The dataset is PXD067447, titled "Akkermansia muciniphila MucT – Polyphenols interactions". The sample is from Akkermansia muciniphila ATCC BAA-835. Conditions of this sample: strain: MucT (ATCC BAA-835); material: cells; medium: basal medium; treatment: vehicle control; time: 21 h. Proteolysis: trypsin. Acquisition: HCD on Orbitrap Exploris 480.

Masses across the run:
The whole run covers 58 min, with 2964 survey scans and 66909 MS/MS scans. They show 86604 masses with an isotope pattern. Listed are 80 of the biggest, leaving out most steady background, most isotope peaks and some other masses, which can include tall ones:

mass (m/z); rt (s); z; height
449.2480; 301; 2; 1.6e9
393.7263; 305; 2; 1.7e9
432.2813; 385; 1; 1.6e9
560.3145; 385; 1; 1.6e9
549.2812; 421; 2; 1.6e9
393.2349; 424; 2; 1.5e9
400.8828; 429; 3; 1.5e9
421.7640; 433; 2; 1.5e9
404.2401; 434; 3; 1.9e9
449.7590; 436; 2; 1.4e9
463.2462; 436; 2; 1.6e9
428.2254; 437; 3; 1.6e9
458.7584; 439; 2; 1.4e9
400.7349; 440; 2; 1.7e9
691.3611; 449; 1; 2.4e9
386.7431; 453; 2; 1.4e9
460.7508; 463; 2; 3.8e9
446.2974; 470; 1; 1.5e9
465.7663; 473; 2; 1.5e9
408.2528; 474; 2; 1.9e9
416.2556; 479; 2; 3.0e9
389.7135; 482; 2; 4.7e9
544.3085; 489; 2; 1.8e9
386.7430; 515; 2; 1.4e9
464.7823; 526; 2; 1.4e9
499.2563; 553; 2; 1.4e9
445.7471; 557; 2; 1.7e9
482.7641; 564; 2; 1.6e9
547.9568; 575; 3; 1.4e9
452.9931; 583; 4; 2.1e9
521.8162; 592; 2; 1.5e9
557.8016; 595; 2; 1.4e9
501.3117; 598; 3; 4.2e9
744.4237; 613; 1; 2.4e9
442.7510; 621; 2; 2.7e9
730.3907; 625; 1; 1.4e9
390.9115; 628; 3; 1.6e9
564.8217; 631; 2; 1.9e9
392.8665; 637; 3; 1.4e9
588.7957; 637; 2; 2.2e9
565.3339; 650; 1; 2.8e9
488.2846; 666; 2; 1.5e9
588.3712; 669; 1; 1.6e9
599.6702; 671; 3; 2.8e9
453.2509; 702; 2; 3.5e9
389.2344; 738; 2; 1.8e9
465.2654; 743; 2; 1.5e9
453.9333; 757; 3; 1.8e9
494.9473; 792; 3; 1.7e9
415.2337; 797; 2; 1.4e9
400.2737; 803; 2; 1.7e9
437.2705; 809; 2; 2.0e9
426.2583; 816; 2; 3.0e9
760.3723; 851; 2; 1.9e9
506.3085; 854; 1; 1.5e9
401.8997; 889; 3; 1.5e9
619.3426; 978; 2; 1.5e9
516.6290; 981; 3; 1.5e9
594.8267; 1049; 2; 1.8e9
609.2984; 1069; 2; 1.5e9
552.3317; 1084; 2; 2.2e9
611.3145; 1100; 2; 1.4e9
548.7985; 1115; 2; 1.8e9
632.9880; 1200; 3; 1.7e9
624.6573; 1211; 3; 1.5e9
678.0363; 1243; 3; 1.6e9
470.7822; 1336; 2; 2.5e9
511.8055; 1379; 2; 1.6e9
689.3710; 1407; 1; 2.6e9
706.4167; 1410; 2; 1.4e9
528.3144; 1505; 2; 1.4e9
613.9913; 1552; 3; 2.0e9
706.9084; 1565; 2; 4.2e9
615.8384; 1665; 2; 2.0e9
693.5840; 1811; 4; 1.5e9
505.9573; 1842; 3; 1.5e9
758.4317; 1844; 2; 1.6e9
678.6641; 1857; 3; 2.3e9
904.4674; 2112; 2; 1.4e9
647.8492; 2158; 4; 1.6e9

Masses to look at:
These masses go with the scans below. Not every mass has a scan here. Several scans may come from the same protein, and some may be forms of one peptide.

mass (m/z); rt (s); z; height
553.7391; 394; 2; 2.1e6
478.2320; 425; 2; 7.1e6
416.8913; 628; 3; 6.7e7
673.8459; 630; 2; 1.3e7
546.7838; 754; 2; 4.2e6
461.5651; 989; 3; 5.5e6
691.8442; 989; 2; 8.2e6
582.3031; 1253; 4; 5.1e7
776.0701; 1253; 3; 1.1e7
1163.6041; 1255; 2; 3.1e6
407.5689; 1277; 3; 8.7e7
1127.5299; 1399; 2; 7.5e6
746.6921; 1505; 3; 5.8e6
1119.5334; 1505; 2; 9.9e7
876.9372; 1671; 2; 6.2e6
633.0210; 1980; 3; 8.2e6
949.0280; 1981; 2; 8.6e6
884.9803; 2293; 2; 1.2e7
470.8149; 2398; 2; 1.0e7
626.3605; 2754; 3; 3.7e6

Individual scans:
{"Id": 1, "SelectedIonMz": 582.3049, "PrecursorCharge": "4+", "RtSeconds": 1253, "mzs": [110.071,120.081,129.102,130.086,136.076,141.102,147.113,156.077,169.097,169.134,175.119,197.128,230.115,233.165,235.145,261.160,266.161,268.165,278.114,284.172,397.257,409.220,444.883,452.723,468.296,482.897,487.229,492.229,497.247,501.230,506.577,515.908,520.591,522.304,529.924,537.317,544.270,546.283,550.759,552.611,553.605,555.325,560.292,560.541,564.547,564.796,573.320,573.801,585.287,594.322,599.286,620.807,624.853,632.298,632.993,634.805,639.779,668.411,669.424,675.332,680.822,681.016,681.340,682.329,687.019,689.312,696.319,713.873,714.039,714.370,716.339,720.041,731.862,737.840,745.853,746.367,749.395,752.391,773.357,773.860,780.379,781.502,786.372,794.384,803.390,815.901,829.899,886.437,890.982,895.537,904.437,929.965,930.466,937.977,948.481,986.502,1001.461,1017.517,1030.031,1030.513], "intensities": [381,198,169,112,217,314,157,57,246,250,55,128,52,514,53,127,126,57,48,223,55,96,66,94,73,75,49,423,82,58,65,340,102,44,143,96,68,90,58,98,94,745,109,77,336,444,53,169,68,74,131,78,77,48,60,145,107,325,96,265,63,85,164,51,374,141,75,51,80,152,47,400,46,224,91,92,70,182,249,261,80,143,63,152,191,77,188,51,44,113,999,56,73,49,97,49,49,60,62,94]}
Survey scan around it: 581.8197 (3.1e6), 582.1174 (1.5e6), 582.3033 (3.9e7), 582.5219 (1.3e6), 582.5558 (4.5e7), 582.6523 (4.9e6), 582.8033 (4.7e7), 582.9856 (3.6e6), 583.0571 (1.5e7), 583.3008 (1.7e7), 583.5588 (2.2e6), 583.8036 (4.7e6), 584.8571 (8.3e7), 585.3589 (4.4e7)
Fragment annotation: 110.071 is imm H; 129.102 is y1-H2O; 130.086 is y1-NH3; 136.076 is imm Y; 141.102 is a2; 147.113 is y1; 169.097 is b2; 266.161 is y2-H2O; 268.165 is b3; 284.172 is y2; 397.257 is y3; 409.220 is internal-SALH; 468.296 is y4; 515.908 is b13^3; 537.317 is y5-H2O; 553.605 is b14^3; 555.325 is y5; 564.547 is y19^4; 564.796 is y19^4+i; 594.322 is y15^3; 634.805 is b11^2; 668.411 is y6; 687.019 is y17^3; 716.339 is b12^2; 720.041 is y18^3; 752.391 is y19^3; 773.357 is b13^2; 773.860 is b13^2+i; 781.502 is y7; 829.899 is b14^2; 886.437 is b15^2; 890.982 is y15^2; 895.537 is y8; 929.965 is b16^2; 930.466 is b16^2+i; 948.481 is y16^2; 1030.031 is y17^2
Call: APVYDKDREGHYNLISALHK
Reliability: high
From: Replication-associated recombination protein A (Amuc_1668, B2UM42)

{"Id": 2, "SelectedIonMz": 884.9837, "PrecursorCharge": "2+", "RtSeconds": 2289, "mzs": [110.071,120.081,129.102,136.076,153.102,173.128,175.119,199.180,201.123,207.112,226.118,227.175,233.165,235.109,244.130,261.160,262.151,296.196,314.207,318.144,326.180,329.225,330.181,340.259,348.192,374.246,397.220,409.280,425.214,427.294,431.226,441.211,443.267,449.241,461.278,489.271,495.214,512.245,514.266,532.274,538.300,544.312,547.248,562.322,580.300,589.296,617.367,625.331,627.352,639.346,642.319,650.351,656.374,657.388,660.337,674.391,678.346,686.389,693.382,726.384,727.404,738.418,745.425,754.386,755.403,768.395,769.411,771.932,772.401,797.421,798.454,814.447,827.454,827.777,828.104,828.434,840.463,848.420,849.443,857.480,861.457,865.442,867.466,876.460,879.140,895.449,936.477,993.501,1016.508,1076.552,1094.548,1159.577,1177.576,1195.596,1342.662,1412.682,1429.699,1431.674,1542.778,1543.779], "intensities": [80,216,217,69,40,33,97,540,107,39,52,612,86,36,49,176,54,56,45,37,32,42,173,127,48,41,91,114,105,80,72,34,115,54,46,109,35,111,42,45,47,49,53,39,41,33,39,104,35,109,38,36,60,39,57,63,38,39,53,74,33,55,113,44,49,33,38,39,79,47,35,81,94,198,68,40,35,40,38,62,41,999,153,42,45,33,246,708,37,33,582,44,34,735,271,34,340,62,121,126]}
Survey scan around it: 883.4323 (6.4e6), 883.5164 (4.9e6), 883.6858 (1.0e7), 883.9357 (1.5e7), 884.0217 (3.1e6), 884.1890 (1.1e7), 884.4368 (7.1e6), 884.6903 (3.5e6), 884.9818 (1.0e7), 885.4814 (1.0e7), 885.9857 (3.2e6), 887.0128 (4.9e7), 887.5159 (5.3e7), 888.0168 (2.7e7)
Fragment annotation: 120.081 is imm F; 136.076 is imm Y; 173.128 is internal-LS-CO; 175.119 is y1; 199.180 is a2; 201.123 is internal-LS; 207.112 is internal-SF-CO; 226.118 is internal-GAP; 227.175 is b2; 235.109 is internal-SF; 262.151 is y2; 296.196 is internal-ILS-H2O; 314.207 is internal-ILS; 330.181 is internal-LSF-H2O; 340.259 is b3; 348.192 is internal-LSF; 409.280 is b4-H2O; 425.214 is y3; 427.294 is b4; 449.241 is internal-LSFT; 461.278 is internal-ILSF; 538.300 is y4; 589.296 is y11-H2O^2; 639.346 is y5; 768.395 is y6; 828.434 is y15^2; 848.420 is y7-NH3; 865.442 is y7; 876.460 is precursor-NH3^2; 936.477 is y8; 993.501 is y9; 1094.548 is y10; 1177.576 is y11-H2O; 1195.596 is y11; 1342.662 is y12; 1412.682 is y13-NH3; 1429.699 is y13; 1542.778 is y14; 1543.779 is y14+i
Call: LILSFTTGAPETLYSR
Reliability: fairly high
From: NAD(P)H dehydrogenase (Quinone) (Amuc_1809, B2UN16)

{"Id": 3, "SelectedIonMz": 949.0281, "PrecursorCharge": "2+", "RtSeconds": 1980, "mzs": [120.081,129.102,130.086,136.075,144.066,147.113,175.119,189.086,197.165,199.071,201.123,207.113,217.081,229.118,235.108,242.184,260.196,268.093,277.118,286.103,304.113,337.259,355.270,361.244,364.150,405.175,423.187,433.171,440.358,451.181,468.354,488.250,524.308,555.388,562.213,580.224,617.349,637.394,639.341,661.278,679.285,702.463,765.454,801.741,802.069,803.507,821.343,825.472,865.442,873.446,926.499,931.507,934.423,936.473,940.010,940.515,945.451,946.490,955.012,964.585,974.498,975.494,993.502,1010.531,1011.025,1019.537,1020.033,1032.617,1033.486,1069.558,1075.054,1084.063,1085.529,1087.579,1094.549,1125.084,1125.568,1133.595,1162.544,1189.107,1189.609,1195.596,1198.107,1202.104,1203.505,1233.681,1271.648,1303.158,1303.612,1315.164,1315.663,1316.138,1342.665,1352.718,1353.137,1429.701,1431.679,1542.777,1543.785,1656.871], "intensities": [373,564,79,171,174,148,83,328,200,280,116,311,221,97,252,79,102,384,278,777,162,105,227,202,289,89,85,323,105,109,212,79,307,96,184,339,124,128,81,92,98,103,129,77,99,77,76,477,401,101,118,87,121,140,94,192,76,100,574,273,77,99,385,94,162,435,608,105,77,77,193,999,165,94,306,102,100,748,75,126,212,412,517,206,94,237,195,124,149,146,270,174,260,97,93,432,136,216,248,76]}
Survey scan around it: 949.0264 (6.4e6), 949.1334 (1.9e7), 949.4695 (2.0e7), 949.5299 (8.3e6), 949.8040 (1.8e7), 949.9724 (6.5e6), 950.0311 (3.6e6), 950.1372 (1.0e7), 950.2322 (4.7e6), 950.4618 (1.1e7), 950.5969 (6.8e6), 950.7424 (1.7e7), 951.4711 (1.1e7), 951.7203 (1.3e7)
Against scan 2, this peptide measures about 128.09 Da heavier. Shared peaks include that scan's y7, y8, y9, y10, y11, y12, y13 and y14. Shifted by that mass: that scan's b2 to 355.270 (b3 here), b3 to 468.354 (b4 here), b4 to 555.388 (b5 here).
Fragment annotation: 120.081 is imm F; 136.075 is imm Y; 175.119 is y1; 242.184 is b2; 337.259 is b3-H2O; 355.270 is b3; 440.358 is a4; 468.354 is b4; 488.250 is y9-H2O^2; 555.388 is b5; 639.341 is y5; 702.463 is b6; 803.507 is b7; 865.442 is y7; 936.473 is y8; 940.010 is precursor-H2O^2; 940.515 is precursor-NH3^2; 975.494 is y9-H2O; 993.502 is y9; 1032.617 is b10; 1094.549 is y10; 1195.596 is y11; 1342.665 is y12; 1429.701 is y13; 1542.777 is y14; 1543.785 is y14+i
Call: KLILSFTTGAPETLYSR
Reliability: high
From: NAD(P)H dehydrogenase (Quinone) (Amuc_1809, B2UN16)
Probably mixed in: DTSFEVEEGSDFRIPGDAKQIYTLK [z=3] - 147.113 is y1; 217.081 is b2; 260.196 is y2; 304.113 is b3; 361.244 is y3; 451.181 is b4; 524.308 is y4; 580.224 is b5; 637.394 is y5; 765.454 is y6; 964.585 is y8; 1233.681 is y11

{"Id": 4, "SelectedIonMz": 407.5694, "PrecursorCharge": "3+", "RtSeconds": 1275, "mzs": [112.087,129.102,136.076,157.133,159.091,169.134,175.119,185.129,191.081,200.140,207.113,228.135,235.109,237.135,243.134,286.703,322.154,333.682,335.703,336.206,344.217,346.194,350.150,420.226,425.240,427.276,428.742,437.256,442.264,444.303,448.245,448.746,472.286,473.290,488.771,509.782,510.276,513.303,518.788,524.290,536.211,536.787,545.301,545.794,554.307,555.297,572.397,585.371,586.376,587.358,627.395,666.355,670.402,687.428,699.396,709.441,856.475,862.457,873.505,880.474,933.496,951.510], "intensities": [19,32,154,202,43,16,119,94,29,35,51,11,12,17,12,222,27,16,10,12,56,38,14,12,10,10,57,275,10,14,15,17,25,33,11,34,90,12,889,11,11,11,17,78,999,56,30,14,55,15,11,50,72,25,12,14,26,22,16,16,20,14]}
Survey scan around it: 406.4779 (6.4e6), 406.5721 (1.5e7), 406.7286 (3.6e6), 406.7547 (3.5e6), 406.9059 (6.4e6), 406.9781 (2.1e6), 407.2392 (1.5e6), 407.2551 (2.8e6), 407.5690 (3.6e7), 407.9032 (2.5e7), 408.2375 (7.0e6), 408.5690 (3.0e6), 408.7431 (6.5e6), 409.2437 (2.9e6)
Fragment annotation: 112.087 is imm R-NH3; 136.076 is imm Y; 157.133 is a2; 159.091 is imm W; 175.119 is y1; 185.129 is b2; 207.113 is internal-AY-CO; 235.109 is internal-AY; 286.703 is y4^2; 322.154 is internal-YW-CO; 335.703 is y5-NH3^2; 344.217 is y5^2; 346.194 is y7^3; 350.150 is internal-YW; 427.276 is y3-NH3; 428.742 is y6-NH3^2; 437.256 is y6^2; 444.303 is y3; 509.782 is y7-H2O^2; 510.276 is y7-NH3^2; 518.788 is y7^2; 536.211 is internal-AYWD; 545.301 is y8-H2O^2; 545.794 is y8-NH3^2; 554.307 is y8^2; 572.397 is y4; 670.402 is y5-NH3; 687.428 is y5; 856.475 is y6-NH3; 873.505 is y6
Call: LAYWDKLRR
Reliability: high
From: Replication-associated recombination protein A (Amuc_1668, B2UM42)

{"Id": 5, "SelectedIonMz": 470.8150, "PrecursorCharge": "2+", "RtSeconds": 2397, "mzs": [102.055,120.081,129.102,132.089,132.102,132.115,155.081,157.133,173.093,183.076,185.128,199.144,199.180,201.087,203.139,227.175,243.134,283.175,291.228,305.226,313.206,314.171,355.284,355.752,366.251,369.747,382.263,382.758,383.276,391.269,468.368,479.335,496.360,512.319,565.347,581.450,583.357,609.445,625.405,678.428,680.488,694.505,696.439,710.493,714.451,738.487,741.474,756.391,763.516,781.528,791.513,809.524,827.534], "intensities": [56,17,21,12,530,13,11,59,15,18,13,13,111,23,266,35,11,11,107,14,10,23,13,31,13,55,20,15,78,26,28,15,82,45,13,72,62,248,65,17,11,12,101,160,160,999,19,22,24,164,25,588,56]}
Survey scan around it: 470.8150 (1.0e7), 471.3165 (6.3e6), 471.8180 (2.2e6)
Fragment annotation: 102.055 is imm E; 132.102 is y1; 173.093 is internal-EA-CO; 183.076 is internal-EA-H2O; 185.128 is y2-H2O; 199.180 is a2; 201.087 is internal-EA; 203.139 is y2; 227.175 is b2; 243.134 is internal-LE; 305.226 is b5^2; 314.171 is y3-H2O; 355.284 is a3; 366.251 is b3-NH3; 369.747 is b6^2; 383.276 is b3; 468.368 is a4; 479.335 is b4-NH3; 496.360 is b4; 512.319 is internal-RLLE; 581.450 is a5; 609.445 is b5; 696.439 is y6-H2O; 710.493 is a6; 714.451 is y6; 738.487 is b6; 781.528 is a7; 791.513 is b7-H2O; 809.524 is b7; 827.534 is y7
Call: LIRLLEAL
Reliability: high
From: NAD(P)H dehydrogenase (Quinone) (Amuc_1809, B2UN16)

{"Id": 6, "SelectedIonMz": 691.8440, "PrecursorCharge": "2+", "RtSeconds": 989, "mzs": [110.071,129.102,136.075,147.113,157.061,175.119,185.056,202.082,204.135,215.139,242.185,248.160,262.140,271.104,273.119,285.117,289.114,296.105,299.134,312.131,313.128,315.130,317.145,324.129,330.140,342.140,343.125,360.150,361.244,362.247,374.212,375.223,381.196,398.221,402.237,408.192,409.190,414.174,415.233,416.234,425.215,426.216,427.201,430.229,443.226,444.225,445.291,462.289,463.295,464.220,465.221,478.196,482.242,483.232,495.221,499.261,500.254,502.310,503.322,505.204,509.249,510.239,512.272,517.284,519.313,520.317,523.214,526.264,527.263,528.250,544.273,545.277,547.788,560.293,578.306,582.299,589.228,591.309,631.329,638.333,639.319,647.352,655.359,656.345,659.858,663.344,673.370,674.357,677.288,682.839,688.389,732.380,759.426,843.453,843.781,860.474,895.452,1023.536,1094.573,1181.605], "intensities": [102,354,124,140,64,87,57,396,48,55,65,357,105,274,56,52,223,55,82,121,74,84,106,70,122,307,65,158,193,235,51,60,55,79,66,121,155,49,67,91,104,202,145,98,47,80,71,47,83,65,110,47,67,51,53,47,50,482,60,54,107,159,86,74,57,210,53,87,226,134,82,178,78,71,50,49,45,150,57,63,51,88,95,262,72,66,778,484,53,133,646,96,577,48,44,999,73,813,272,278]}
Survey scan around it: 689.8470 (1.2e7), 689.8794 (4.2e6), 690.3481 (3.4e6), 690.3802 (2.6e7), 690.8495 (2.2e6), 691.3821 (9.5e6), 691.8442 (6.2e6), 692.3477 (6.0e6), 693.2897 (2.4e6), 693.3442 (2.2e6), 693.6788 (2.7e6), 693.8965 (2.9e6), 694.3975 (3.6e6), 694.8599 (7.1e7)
Fragment annotation: 129.102 is y1-H2O; 136.075 is imm Y; 147.113 is y1; 185.056 is b2-NH3; 202.082 is b2; 271.104 is b3-H2O; 273.119 is internal-NSA; 289.114 is b3; 342.140 is b4-H2O; 343.125 is b4-NH3; 360.150 is b4; 445.291 is y4; 495.221 is a5; 502.310 is y5; 505.204 is b5-H2O; 512.272 is y9^2; 523.214 is b5; 547.788 is y10^2; 582.299 is y11-H2O^2; 591.309 is y11^2; 639.319 is y12-H2O^2; 677.288 is b7-H2O; 682.839 is precursor-H2O^2; 688.389 is y6; 759.426 is y7; 843.453 is y8-NH3; 860.474 is y8; 1023.536 is y9; 1094.573 is y10; 1181.605 is y11
Call: SNSAYTAWGAARK
Reliability: high
From: Replication-associated recombination protein A (Amuc_1668, B2UM42)

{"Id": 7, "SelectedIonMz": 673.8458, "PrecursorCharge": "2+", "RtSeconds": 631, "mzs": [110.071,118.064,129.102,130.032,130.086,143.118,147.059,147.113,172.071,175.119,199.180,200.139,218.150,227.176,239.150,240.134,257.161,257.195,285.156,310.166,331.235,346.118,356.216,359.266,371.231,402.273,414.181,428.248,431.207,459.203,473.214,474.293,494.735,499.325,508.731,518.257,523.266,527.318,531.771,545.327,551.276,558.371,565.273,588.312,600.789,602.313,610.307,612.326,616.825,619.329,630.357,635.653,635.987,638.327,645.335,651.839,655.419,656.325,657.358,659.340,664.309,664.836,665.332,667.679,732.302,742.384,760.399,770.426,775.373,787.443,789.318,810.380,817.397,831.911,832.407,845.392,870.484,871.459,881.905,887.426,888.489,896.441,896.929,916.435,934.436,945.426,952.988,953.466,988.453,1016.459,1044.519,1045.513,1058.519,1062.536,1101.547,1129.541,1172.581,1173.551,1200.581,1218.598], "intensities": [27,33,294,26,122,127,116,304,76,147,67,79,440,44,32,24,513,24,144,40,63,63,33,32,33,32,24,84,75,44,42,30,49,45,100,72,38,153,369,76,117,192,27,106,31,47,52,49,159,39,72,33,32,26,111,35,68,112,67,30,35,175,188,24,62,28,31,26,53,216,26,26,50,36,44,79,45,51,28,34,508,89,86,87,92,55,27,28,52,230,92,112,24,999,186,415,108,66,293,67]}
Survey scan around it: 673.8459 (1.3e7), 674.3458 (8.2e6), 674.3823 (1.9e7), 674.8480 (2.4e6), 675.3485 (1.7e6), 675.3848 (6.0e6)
Fragment annotation: 129.102 is y1-H2O; 130.086 is y1-NH3; 147.113 is y1; 199.180 is a2; 200.139 is y2-H2O; 218.150 is y2; 227.176 is b2; 331.235 is y3; 494.735 is y9-NH3^2; 508.731 is b9^2; 565.273 is b10^2; 600.789 is b11^2; 664.836 is precursor-H2O^2; 665.332 is precursor-NH3^2; 887.426 is b8; 988.453 is y9-NH3; 1016.459 is b9; 1101.547 is a10; 1129.541 is b10; 1172.581 is a11; 1200.581 is b11
Call: LIDKCPNCELAK
Reliability: fairly high
From: Uncharacterized protein (Amuc_1201, B2URE1)

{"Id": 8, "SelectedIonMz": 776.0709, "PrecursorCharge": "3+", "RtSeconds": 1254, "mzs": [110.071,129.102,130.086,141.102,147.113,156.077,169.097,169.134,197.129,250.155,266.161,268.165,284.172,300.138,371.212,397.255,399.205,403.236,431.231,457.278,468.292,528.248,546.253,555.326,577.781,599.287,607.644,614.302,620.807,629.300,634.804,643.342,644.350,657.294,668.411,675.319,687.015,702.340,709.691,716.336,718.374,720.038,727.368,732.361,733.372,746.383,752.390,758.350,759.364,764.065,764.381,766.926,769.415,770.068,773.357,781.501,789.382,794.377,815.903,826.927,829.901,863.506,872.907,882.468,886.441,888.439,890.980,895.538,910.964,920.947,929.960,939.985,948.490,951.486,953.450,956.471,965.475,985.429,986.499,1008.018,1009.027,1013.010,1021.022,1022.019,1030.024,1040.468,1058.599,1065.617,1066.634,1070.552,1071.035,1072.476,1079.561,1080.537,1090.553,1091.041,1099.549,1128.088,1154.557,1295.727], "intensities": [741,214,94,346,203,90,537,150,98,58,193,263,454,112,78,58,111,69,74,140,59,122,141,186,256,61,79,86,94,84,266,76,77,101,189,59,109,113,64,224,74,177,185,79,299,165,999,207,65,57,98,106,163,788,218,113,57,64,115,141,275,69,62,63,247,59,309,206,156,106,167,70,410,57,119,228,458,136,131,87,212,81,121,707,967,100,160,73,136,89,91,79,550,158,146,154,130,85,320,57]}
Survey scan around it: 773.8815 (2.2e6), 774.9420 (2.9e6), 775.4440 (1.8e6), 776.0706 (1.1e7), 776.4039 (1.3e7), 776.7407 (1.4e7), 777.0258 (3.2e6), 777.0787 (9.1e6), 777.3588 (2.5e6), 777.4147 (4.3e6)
The same neutral mass as scan 1, at another charge and at about the same time. The peaks in common include scan 1's y7, y8, y15^2, y16^2, y17^2, y17^3, y18^3 and y19^3.
Fragment annotation: 110.071 is imm H; 129.102 is y1-H2O; 130.086 is y1-NH3; 141.102 is a2; 147.113 is y1; 169.097 is b2; 169.134 is internal-PV-CO; 197.129 is internal-PV; 250.155 is b3-H2O; 266.161 is y2-H2O; 268.165 is b3; 284.172 is y2; 397.255 is y3; 403.236 is a4; 431.231 is b4; 468.292 is y4; 528.248 is b5-H2O; 546.253 is b5; 555.326 is y5; 634.804 is b11^2; 668.411 is y6; 687.015 is y17^3; 716.336 is b12^2; 720.038 is y18^3; 752.390 is y19^3; 769.415 is y13^2; 770.068 is precursor-H2O^3; 773.357 is b13^2; 781.501 is y7; 789.382 is b7; 826.927 is y14^2; 829.901 is b14^2; 882.468 is y15-NH3^2; 886.441 is b15^2; 890.980 is y15^2; 895.538 is y8; 920.947 is b16-H2O^2; 929.960 is b16^2; 939.985 is y16-NH3^2; 948.490 is y16^2; 956.471 is b17-H2O^2; 965.475 is b17^2; 1013.010 is b18-H2O^2; 1021.022 is y17-H2O^2; 1022.019 is b18^2; 1030.024 is y17^2; 1058.599 is y9; 1070.552 is y18-H2O^2; 1071.035 is y18-NH3^2; 1079.561 is y18^2; 1090.553 is b19^2; 1128.088 is y19^2
Call: APVYDKDREGHYNLISALHK
Reliability: high
From: Replication-associated recombination protein A (Amuc_1668, B2UM42)

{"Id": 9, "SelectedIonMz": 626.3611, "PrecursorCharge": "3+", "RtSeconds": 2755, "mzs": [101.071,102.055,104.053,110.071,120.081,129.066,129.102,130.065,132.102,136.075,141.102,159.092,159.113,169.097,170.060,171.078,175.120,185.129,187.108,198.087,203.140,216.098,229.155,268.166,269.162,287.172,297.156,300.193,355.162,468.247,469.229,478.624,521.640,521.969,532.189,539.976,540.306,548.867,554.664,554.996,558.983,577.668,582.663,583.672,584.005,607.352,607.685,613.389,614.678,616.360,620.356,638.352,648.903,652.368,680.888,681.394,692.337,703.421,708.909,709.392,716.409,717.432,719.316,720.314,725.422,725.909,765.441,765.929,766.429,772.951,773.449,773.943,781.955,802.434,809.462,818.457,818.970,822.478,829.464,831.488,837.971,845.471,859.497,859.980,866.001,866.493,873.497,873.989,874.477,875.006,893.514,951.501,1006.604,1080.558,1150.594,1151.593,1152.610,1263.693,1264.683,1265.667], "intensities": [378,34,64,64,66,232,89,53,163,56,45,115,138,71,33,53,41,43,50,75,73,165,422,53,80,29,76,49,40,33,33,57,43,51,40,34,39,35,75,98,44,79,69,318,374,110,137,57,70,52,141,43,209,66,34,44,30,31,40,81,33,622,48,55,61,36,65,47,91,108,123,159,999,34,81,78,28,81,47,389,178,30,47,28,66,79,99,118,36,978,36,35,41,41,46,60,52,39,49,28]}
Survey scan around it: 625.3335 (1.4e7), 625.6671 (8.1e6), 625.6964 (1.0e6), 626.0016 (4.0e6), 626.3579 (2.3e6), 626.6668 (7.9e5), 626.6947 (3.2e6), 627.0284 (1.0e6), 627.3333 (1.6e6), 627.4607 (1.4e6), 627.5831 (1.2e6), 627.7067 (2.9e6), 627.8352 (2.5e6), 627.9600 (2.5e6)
Against scan 5, the neutral mass is about 936.45 Da heavier. Recurring here: that scan's y1 and y2. Shifted by that mass, divided by the ion's charge: that scan's b5^2 to 773.449 (b14^2 here), b6^2 to 837.971 (b15^2 here).
Fragment annotation: 101.071 is a2; 102.055 is imm E; 110.071 is imm H; 129.066 is b2; 132.102 is y1; 159.113 is internal-SV-CO; 169.097 is internal-SV-H2O; 185.129 is y2-H2O; 187.108 is internal-SV; 198.087 is b3-H2O; 203.140 is y2; 216.098 is b3; 297.156 is b4-H2O; 469.229 is b9^2; 548.867 is y9^2; 554.664 is y14^3; 554.996 is y14^3+i; 583.672 is y15^3; 584.005 is y15^3+i; 607.352 is y16^3; 607.685 is y16^3+i; 613.389 is y10^2; 620.356 is precursor-H2O^3; 648.903 is y11^2; 717.432 is y12^2; 772.951 is y13-H2O^2; 773.449 is b14^2; 781.955 is y13^2; 822.478 is y14-H2O^2; 829.464 is b15-NH3^2; 831.488 is y14^2; 837.971 is b15^2; 866.001 is y15-H2O^2; 866.493 is y15-NH3^2; 873.497 is b16^2; 875.006 is y15^2
Call: GASVEHAERLIRLLEAL
Reliability: high
From: NAD(P)H dehydrogenase (Quinone) (Amuc_1809, B2UN16)

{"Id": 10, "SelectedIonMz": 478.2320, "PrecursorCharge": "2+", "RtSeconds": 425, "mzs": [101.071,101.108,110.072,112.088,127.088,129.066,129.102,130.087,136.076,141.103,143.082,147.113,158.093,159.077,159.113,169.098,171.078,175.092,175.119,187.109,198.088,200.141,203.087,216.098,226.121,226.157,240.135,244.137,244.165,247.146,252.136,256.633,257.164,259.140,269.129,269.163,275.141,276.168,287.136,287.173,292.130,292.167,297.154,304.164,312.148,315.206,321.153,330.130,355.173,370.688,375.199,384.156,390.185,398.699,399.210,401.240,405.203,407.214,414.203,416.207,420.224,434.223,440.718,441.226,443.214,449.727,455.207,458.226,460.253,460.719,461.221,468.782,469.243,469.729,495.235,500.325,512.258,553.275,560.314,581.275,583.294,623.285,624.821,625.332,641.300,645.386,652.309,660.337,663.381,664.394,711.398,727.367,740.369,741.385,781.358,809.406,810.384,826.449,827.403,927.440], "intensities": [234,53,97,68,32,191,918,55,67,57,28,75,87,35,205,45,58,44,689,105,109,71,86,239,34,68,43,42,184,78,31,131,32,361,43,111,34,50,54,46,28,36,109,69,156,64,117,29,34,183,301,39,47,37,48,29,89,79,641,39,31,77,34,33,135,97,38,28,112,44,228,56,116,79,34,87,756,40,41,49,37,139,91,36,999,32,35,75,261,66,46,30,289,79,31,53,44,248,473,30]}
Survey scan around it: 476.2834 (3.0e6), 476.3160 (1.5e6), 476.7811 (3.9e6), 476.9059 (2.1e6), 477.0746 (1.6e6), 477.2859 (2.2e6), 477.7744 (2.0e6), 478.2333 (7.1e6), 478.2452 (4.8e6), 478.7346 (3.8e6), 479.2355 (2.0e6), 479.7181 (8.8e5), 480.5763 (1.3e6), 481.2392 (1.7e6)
Relative to scan 9, the neutral mass is about 921.61 Da lighter. The peaks in common include that scan's b2 and b3. Shifted by that mass, divided by the ion's charge: that scan's y12^2 to 256.633 (y4^2 here), y13^2 to 321.153 (y5^2 here), y14^2 to 370.688 (y6^2 here), y15^2 to 414.203 (y7^2 here).
Fragment annotation: 101.071 is a2; 110.072 is imm H; 112.088 is imm R-NH3; 129.066 is b2; 158.093 is y1-NH3; 159.077 is internal-AS; 159.113 is internal-SV-CO; 169.098 is internal-SV-H2O; 175.119 is y1; 187.109 is internal-SV; 198.088 is b3-H2O; 216.098 is b3; 256.633 is y4^2; 287.136 is y2-NH3; 297.154 is b4-H2O; 304.164 is y2; 312.148 is y5-H2O^2; 321.153 is y5^2; 370.688 is y6^2; 375.199 is y3; 405.203 is y7-H2O^2; 414.203 is y7^2; 440.718 is y8-H2O^2; 449.727 is y8^2; 495.235 is y4-NH3; 512.258 is y4; 553.275 is a6; 581.275 is b6; 623.285 is y5-H2O; 641.300 is y5; 652.309 is b7; 740.369 is y6; 781.358 is b8; 810.384 is y7-NH3; 827.403 is y7
Call: GASVEHAER
Reliability: high
From: NAD(P)H dehydrogenase (Quinone) (Amuc_1809, B2UN16)

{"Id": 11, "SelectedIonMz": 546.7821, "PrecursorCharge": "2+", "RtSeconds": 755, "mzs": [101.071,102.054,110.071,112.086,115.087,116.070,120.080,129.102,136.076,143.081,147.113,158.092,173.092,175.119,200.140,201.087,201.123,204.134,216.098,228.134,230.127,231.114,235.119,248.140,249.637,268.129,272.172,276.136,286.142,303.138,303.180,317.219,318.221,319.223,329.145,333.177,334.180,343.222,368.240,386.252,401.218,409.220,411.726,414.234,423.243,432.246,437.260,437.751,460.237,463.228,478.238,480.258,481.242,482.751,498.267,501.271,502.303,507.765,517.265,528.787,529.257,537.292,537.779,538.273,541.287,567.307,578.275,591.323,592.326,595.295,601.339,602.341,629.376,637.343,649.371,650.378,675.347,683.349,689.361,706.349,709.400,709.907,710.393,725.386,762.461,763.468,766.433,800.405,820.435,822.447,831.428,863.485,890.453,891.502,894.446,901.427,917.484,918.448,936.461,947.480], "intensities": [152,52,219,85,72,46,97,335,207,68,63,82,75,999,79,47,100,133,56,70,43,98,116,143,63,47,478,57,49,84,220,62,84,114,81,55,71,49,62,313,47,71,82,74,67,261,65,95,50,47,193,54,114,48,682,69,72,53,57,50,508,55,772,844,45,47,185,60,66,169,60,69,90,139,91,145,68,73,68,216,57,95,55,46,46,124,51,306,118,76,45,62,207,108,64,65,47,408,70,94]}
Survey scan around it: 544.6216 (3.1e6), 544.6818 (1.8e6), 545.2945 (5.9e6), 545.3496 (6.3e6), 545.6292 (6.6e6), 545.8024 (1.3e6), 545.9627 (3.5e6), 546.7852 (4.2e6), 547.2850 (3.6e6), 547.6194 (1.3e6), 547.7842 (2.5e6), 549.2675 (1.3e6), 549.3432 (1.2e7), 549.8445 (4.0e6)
Fragment annotation: 101.071 is a1; 102.054 is imm E; 112.086 is imm R-NH3; 120.080 is imm F; 136.076 is imm Y; 158.092 is y1-NH3; 175.119 is y1; 248.140 is a2; 249.637 is y4^2; 276.136 is b2; 401.218 is y3; 409.220 is y6^2; 480.258 is y4-H2O; 481.242 is y4-NH3; 482.751 is y7^2; 498.267 is y4; 537.779 is precursor-H2O^2; 538.273 is precursor-NH3^2; 567.307 is a4; 578.275 is b4-NH3; 595.295 is b4; 637.343 is y5-NH3; 800.405 is y6-NH3; 890.453 is a7; 901.427 is b7-NH3; 918.448 is b7; 947.480 is y7-NH3
Call: QFYRPPER
Reliability: high
From: Replication-associated recombination protein A (Amuc_1668, B2UM42)

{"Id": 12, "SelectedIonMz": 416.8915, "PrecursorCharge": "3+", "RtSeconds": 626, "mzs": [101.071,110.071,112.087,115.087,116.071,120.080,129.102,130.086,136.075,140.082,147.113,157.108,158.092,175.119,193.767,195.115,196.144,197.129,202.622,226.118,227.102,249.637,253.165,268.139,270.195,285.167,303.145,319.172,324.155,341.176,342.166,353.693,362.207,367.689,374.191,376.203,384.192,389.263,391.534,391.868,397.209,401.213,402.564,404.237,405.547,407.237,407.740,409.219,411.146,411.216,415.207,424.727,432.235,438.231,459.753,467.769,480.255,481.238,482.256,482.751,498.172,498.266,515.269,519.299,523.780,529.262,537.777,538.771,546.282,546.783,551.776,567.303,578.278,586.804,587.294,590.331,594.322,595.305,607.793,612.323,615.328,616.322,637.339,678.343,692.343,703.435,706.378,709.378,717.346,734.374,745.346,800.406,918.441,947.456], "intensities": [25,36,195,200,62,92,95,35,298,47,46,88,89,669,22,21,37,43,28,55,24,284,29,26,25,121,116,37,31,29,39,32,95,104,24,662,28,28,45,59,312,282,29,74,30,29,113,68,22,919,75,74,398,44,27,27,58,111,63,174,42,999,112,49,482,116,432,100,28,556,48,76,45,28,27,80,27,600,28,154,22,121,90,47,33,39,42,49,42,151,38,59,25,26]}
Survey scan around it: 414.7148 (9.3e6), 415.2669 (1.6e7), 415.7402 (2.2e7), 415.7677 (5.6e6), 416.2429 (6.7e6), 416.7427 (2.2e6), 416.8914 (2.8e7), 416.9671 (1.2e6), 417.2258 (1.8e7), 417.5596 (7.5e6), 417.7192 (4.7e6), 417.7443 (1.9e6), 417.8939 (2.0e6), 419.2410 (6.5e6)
Against scan 11, this peptide measures about 156.10 Da heavier. The peaks in common include that scan's y1, y3, y4, y4^2, y6^2 and y7^2. Moved by the same mass: scan 11's b2 to 432.235 (b3 here).
Fragment annotation: 101.071 is imm Q; 112.087 is imm R-NH3; 120.080 is imm F; 136.075 is imm Y; 157.108 is y1-H2O; 158.092 is y1-NH3; 175.119 is y1; 227.102 is internal-PE; 249.637 is y4^2; 268.139 is b2-NH3; 285.167 is b2; 319.172 is y5-NH3^2; 324.155 is internal-PPE; 367.689 is b5-NH3^2; 376.203 is b5^2; 401.213 is y3; 404.237 is a3; 409.219 is y6^2; 411.216 is precursor-NH3^3; 415.207 is b3-NH3; 424.727 is b6^2; 432.235 is b3; 480.255 is y4-H2O; 481.238 is y4-NH3; 482.751 is y7^2; 498.266 is y4; 529.262 is b8-NH3^2; 537.777 is b8^2; 546.783 is y8^2; 578.278 is b4-NH3; 637.339 is y5-NH3; 734.374 is b5-NH3; 800.406 is y6-NH3
Call: RQFYRPPER
Reliability: high
From: Replication-associated recombination protein A (Amuc_1668, B2UM42)

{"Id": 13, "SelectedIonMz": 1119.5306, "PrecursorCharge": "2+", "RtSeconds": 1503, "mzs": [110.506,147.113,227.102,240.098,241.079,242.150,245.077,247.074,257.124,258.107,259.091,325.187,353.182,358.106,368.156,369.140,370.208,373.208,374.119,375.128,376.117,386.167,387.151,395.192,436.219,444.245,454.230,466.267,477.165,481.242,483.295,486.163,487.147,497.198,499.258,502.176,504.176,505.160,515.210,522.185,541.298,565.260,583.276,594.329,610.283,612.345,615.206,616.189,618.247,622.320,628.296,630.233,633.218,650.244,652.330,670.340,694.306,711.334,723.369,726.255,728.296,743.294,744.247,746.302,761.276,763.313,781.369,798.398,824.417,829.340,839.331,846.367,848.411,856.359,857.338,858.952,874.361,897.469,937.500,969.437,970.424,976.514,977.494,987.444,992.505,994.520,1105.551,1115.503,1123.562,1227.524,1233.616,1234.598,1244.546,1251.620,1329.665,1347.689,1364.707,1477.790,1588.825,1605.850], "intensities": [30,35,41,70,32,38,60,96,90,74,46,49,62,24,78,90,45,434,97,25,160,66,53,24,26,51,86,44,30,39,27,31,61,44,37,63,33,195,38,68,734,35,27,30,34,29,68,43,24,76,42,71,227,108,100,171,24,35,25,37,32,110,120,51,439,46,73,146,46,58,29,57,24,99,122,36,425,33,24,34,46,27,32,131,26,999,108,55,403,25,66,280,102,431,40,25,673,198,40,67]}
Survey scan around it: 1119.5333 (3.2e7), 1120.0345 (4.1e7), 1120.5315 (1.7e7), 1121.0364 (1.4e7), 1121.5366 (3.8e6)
Fragment annotation: 147.113 is y1; 227.102 is internal-EP; 240.098 is internal-EQ-H2O; 241.079 is internal-EE-H2O; 242.150 is internal-QI; 245.077 is internal-DE; 247.074 is b2; 257.124 is internal-QQ; 258.107 is internal-EQ; 259.091 is internal-EE; 325.187 is internal-PVQ; 358.106 is b3-H2O; 368.156 is internal-EQQ-H2O; 369.140 is internal-EEQ-H2O; 370.208 is internal-QQI; 373.208 is y3; 374.119 is internal-DEE; 376.117 is b3; 386.167 is internal-EQQ; 387.151 is internal-EEQ; 395.192 is internal-EPAP; 444.245 is y4; 454.230 is internal-QEPV; 477.165 is a4; 483.295 is internal-QQII; 487.147 is b4-H2O; 502.176 is internal-DEEQ; 505.160 is b4; 515.210 is internal-EEQQ; 541.298 is y5; 615.206 is b5-H2O; 616.189 is b5-NH3; 622.320 is internal-PVQEPA; 633.218 is b5; 652.330 is y6-H2O; 670.340 is y6; 744.247 is b6-NH3; 761.276 is b6; 781.369 is y7-NH3; 798.398 is y7; 846.367 is a7; 857.338 is b7-NH3; 874.361 is b7; 897.469 is y8; 969.437 is b8-H2O; 970.424 is b8-NH3; 976.514 is y9-H2O; 977.494 is y9-NH3; 987.444 is b8; 994.520 is y9; 1105.551 is y10-H2O; 1115.503 is b9; 1123.562 is y10; 1227.524 is b10-NH3; 1233.616 is y11-H2O; 1234.598 is y11-NH3; 1244.546 is b10; 1251.620 is y11; 1347.689 is y12-NH3; 1364.707 is y12; 1477.790 is y13; 1588.825 is y14-NH3; 1605.850 is y14
Call: MDEEQQIIQEPVQEPAPEK
Reliability: high
From: DUF4870 domain-containing protein (Amuc_2134, B2UPR5)

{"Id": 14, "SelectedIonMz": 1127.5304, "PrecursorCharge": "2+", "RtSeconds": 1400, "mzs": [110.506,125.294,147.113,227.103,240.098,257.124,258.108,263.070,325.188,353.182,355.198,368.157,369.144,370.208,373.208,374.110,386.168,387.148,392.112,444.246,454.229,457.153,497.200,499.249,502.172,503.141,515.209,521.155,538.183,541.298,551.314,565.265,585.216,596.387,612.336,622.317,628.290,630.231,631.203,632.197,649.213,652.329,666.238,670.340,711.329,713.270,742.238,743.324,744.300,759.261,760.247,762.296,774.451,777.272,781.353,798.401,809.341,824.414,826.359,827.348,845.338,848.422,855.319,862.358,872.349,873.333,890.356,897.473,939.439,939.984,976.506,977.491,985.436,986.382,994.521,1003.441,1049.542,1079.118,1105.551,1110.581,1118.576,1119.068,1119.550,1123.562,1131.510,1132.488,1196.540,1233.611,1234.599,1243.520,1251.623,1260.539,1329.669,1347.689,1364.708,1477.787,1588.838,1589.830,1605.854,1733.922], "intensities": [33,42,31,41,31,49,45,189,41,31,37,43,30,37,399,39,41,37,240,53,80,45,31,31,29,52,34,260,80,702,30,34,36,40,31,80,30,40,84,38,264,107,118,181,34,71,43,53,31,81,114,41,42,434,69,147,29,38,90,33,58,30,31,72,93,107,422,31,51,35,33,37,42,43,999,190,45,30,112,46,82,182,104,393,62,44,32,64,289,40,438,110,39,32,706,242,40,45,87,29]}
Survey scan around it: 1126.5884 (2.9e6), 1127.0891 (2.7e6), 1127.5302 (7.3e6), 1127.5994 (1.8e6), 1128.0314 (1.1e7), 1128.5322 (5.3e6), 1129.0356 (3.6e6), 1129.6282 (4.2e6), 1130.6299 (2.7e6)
Against scan 13, this peptide measures about 16.00 Da heavier. The peaks in common include scan 13's y7, y8, y9, y10, y11, y12, y13 and y14. Shifted by that mass: scan 13's b2 to 263.070, b3 to 392.112, b4 to 521.155, b5 to 649.213, b6 to 777.272.
Fragment annotation: 147.113 is y1; 227.103 is internal-EP; 240.098 is internal-EQ-H2O; 257.124 is internal-QQ; 258.108 is internal-EQ; 263.070 is b2; 325.188 is internal-PVQ; 355.198 is y3-H2O; 368.157 is internal-EQQ-H2O; 370.208 is internal-QQI; 373.208 is y3; 386.168 is internal-EQQ; 387.148 is internal-EEQ; 392.112 is b3; 444.246 is y4; 454.229 is internal-QEPV; 457.153 is b4-CH4SO; 499.249 is internal-EQQI; 503.141 is b4-H2O; 515.209 is internal-EEQQ; 521.155 is b4; 541.298 is y5; 585.216 is b5-CH4SO; 622.317 is internal-PVQEPA; 631.203 is b5-H2O; 649.213 is b5; 652.329 is y6-H2O; 670.340 is y6; 713.270 is b6-CH4SO; 759.261 is b6-H2O; 760.247 is b6-NH3; 777.272 is b6; 798.401 is y7; 826.359 is b7-CH4SO; 862.358 is a7; 872.349 is b7-H2O; 873.333 is b7-NH3; 890.356 is b7; 897.473 is y8; 939.439 is b8-CH4SO; 976.506 is y9-H2O; 977.491 is y9-NH3; 985.436 is b8-H2O; 994.521 is y9; 1003.441 is b8; 1105.551 is y10-H2O; 1123.562 is y10; 1196.540 is b10-CH4SO; 1233.611 is y11-H2O; 1234.599 is y11-NH3; 1243.520 is b10-NH3; 1251.623 is y11; 1260.539 is b10; 1347.689 is y12-NH3; 1364.708 is y12; 1477.787 is y13; 1605.854 is y14
Call: M[Oxidation]DEEQQIIQEPVQEPAPEK
Reliability: high
From: DUF4870 domain-containing protein (Amuc_2134, B2UPR5)

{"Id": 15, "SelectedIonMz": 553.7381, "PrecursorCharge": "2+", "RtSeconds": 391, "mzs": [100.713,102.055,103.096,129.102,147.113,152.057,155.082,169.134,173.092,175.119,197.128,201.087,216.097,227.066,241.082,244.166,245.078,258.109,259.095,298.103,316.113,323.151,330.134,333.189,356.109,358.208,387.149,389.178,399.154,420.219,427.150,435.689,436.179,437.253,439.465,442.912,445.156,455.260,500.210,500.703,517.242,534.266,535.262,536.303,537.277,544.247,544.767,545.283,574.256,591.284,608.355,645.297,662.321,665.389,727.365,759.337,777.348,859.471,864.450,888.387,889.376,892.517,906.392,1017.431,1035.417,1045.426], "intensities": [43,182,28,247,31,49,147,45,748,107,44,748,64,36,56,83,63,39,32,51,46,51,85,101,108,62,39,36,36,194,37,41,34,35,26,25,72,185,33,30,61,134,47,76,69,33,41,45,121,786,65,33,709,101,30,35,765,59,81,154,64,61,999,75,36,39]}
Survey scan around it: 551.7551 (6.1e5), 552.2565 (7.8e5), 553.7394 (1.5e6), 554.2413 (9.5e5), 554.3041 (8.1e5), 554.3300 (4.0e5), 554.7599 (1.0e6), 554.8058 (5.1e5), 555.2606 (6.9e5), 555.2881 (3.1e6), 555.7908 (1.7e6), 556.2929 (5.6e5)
Fragment annotation: 102.055 is imm E; 173.092 is a2; 175.119 is y1; 201.087 is b2; 227.066 is internal-ED-H2O; 245.078 is internal-ED; 298.103 is internal-EDA-H2O; 316.113 is internal-EDA; 323.151 is y7-NH3^2; 333.189 is y3; 389.178 is y8^2; 420.219 is y4; 427.150 is b4-H2O; 445.156 is b4; 534.266 is y5; 574.256 is y6-NH3; 591.284 is y6; 645.297 is y7-NH3; 662.321 is y7; 759.337 is y8-H2O; 777.348 is y8; 888.387 is y9-H2O; 906.392 is y9; 1017.431 is y10-H2O
Call: AEEDAGNSGTR
Reliability: high
From: Replication-associated recombination protein A (Amuc_1668, B2UM42)

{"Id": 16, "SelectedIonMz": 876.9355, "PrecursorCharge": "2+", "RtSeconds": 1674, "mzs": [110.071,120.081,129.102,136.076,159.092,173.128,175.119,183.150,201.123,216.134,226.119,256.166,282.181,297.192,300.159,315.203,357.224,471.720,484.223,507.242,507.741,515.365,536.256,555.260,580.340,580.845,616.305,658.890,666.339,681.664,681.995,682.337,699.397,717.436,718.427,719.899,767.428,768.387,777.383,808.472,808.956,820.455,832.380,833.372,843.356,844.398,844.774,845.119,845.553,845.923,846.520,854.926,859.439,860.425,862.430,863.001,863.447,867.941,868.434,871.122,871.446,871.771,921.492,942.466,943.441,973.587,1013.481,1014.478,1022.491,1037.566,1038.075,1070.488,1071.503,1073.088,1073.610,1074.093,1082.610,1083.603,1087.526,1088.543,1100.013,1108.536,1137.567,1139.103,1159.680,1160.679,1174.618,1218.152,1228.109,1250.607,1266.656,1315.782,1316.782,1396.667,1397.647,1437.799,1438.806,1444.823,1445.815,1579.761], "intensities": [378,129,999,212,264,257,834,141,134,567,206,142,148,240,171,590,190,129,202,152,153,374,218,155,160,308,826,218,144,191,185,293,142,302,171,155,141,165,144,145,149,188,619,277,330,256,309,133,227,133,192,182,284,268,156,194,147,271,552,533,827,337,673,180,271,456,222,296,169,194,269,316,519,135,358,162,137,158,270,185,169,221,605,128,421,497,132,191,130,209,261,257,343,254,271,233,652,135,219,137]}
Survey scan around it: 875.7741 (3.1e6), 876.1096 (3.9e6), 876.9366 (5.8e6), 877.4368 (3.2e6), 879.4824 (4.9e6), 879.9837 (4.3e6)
Fragment annotation: 136.076 is imm Y; 159.092 is imm W; 173.128 is a2; 175.119 is y1; 201.123 is b2; 256.166 is internal-AAL; 357.224 is b3; 616.305 is b6; 666.339 is y5; 832.380 is b8; 921.492 is y8; 1087.526 is b11; 1137.567 is y10; 1250.607 is b12
Call: SLRGSDTDAALYWAAR
Reliability: fairly high
From: Replication-associated recombination protein A (Amuc_1668, B2UM42)

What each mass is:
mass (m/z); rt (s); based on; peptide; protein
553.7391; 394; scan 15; AEEDAGNSGTR; Replication-associated recombination protein A (B2UM42)
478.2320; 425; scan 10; GASVEHAER; NAD(P)H dehydrogenase (Quinone) (B2UN16)
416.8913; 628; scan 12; RQFYRPPER; Replication-associated recombination protein A (B2UM42)
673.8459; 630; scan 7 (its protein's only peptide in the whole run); LIDKCPNCELAK; Uncharacterized protein (B2URE1) (rests on one peptide)
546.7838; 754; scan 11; QFYRPPER; Replication-associated recombination protein A (B2UM42)
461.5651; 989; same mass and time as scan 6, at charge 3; SNSAYTAWGAARK; Replication-associated recombination protein A (B2UM42)
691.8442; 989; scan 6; SNSAYTAWGAARK; Replication-associated recombination protein A (B2UM42)
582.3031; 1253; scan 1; APVYDKDREGHYNLISALHK; Replication-associated recombination protein A (B2UM42)
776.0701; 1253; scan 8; APVYDKDREGHYNLISALHK; Replication-associated recombination protein A (B2UM42)
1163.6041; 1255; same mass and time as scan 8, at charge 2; APVYDKDREGHYNLISALHK; Replication-associated recombination protein A (B2UM42)
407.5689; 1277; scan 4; LAYWDKLRR; Replication-associated recombination protein A (B2UM42)
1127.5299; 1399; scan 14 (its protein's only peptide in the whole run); M[Oxidation]DEEQQIIQEPVQEPAPEK; DUF4870 domain-containing protein (B2UPR5) (rests on one peptide)
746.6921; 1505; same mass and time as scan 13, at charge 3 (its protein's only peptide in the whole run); MDEEQQIIQEPVQEPAPEK; DUF4870 domain-containing protein (B2UPR5) (rests on one peptide)
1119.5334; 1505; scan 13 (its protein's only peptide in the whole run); MDEEQQIIQEPVQEPAPEK; DUF4870 domain-containing protein (B2UPR5) (rests on one peptide)
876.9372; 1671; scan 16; SLRGSDTDAALYWAAR; Replication-associated recombination protein A (B2UM42)
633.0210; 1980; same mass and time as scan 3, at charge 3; KLILSFTTGAPETLYSR; NAD(P)H dehydrogenase (Quinone) (B2UN16)
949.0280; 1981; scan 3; KLILSFTTGAPETLYSR; NAD(P)H dehydrogenase (Quinone) (B2UN16)
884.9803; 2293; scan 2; LILSFTTGAPETLYSR; NAD(P)H dehydrogenase (Quinone) (B2UN16)
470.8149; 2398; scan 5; LIRLLEAL; NAD(P)H dehydrogenase (Quinone) (B2UN16)
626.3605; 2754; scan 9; GASVEHAERLIRLLEAL; NAD(P)H dehydrogenase (Quinone) (B2UN16)

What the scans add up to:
- Scans 1, 4, 6, 8, 11, 12, 15 and 16: 7 peptides of Replication-associated recombination protein A (Amuc_1668, B2UM42). These scans cover residues 242-277, 343-355, 409-417, 427-435 and 438-448 of its 463 residues.
- Scans 2, 3, 5, 9 and 10: 5 peptides of NAD(P)H dehydrogenase (Quinone) (Amuc_1809, B2UN16). These scans cover residues 102-118 and 169-185 of its 185 residues.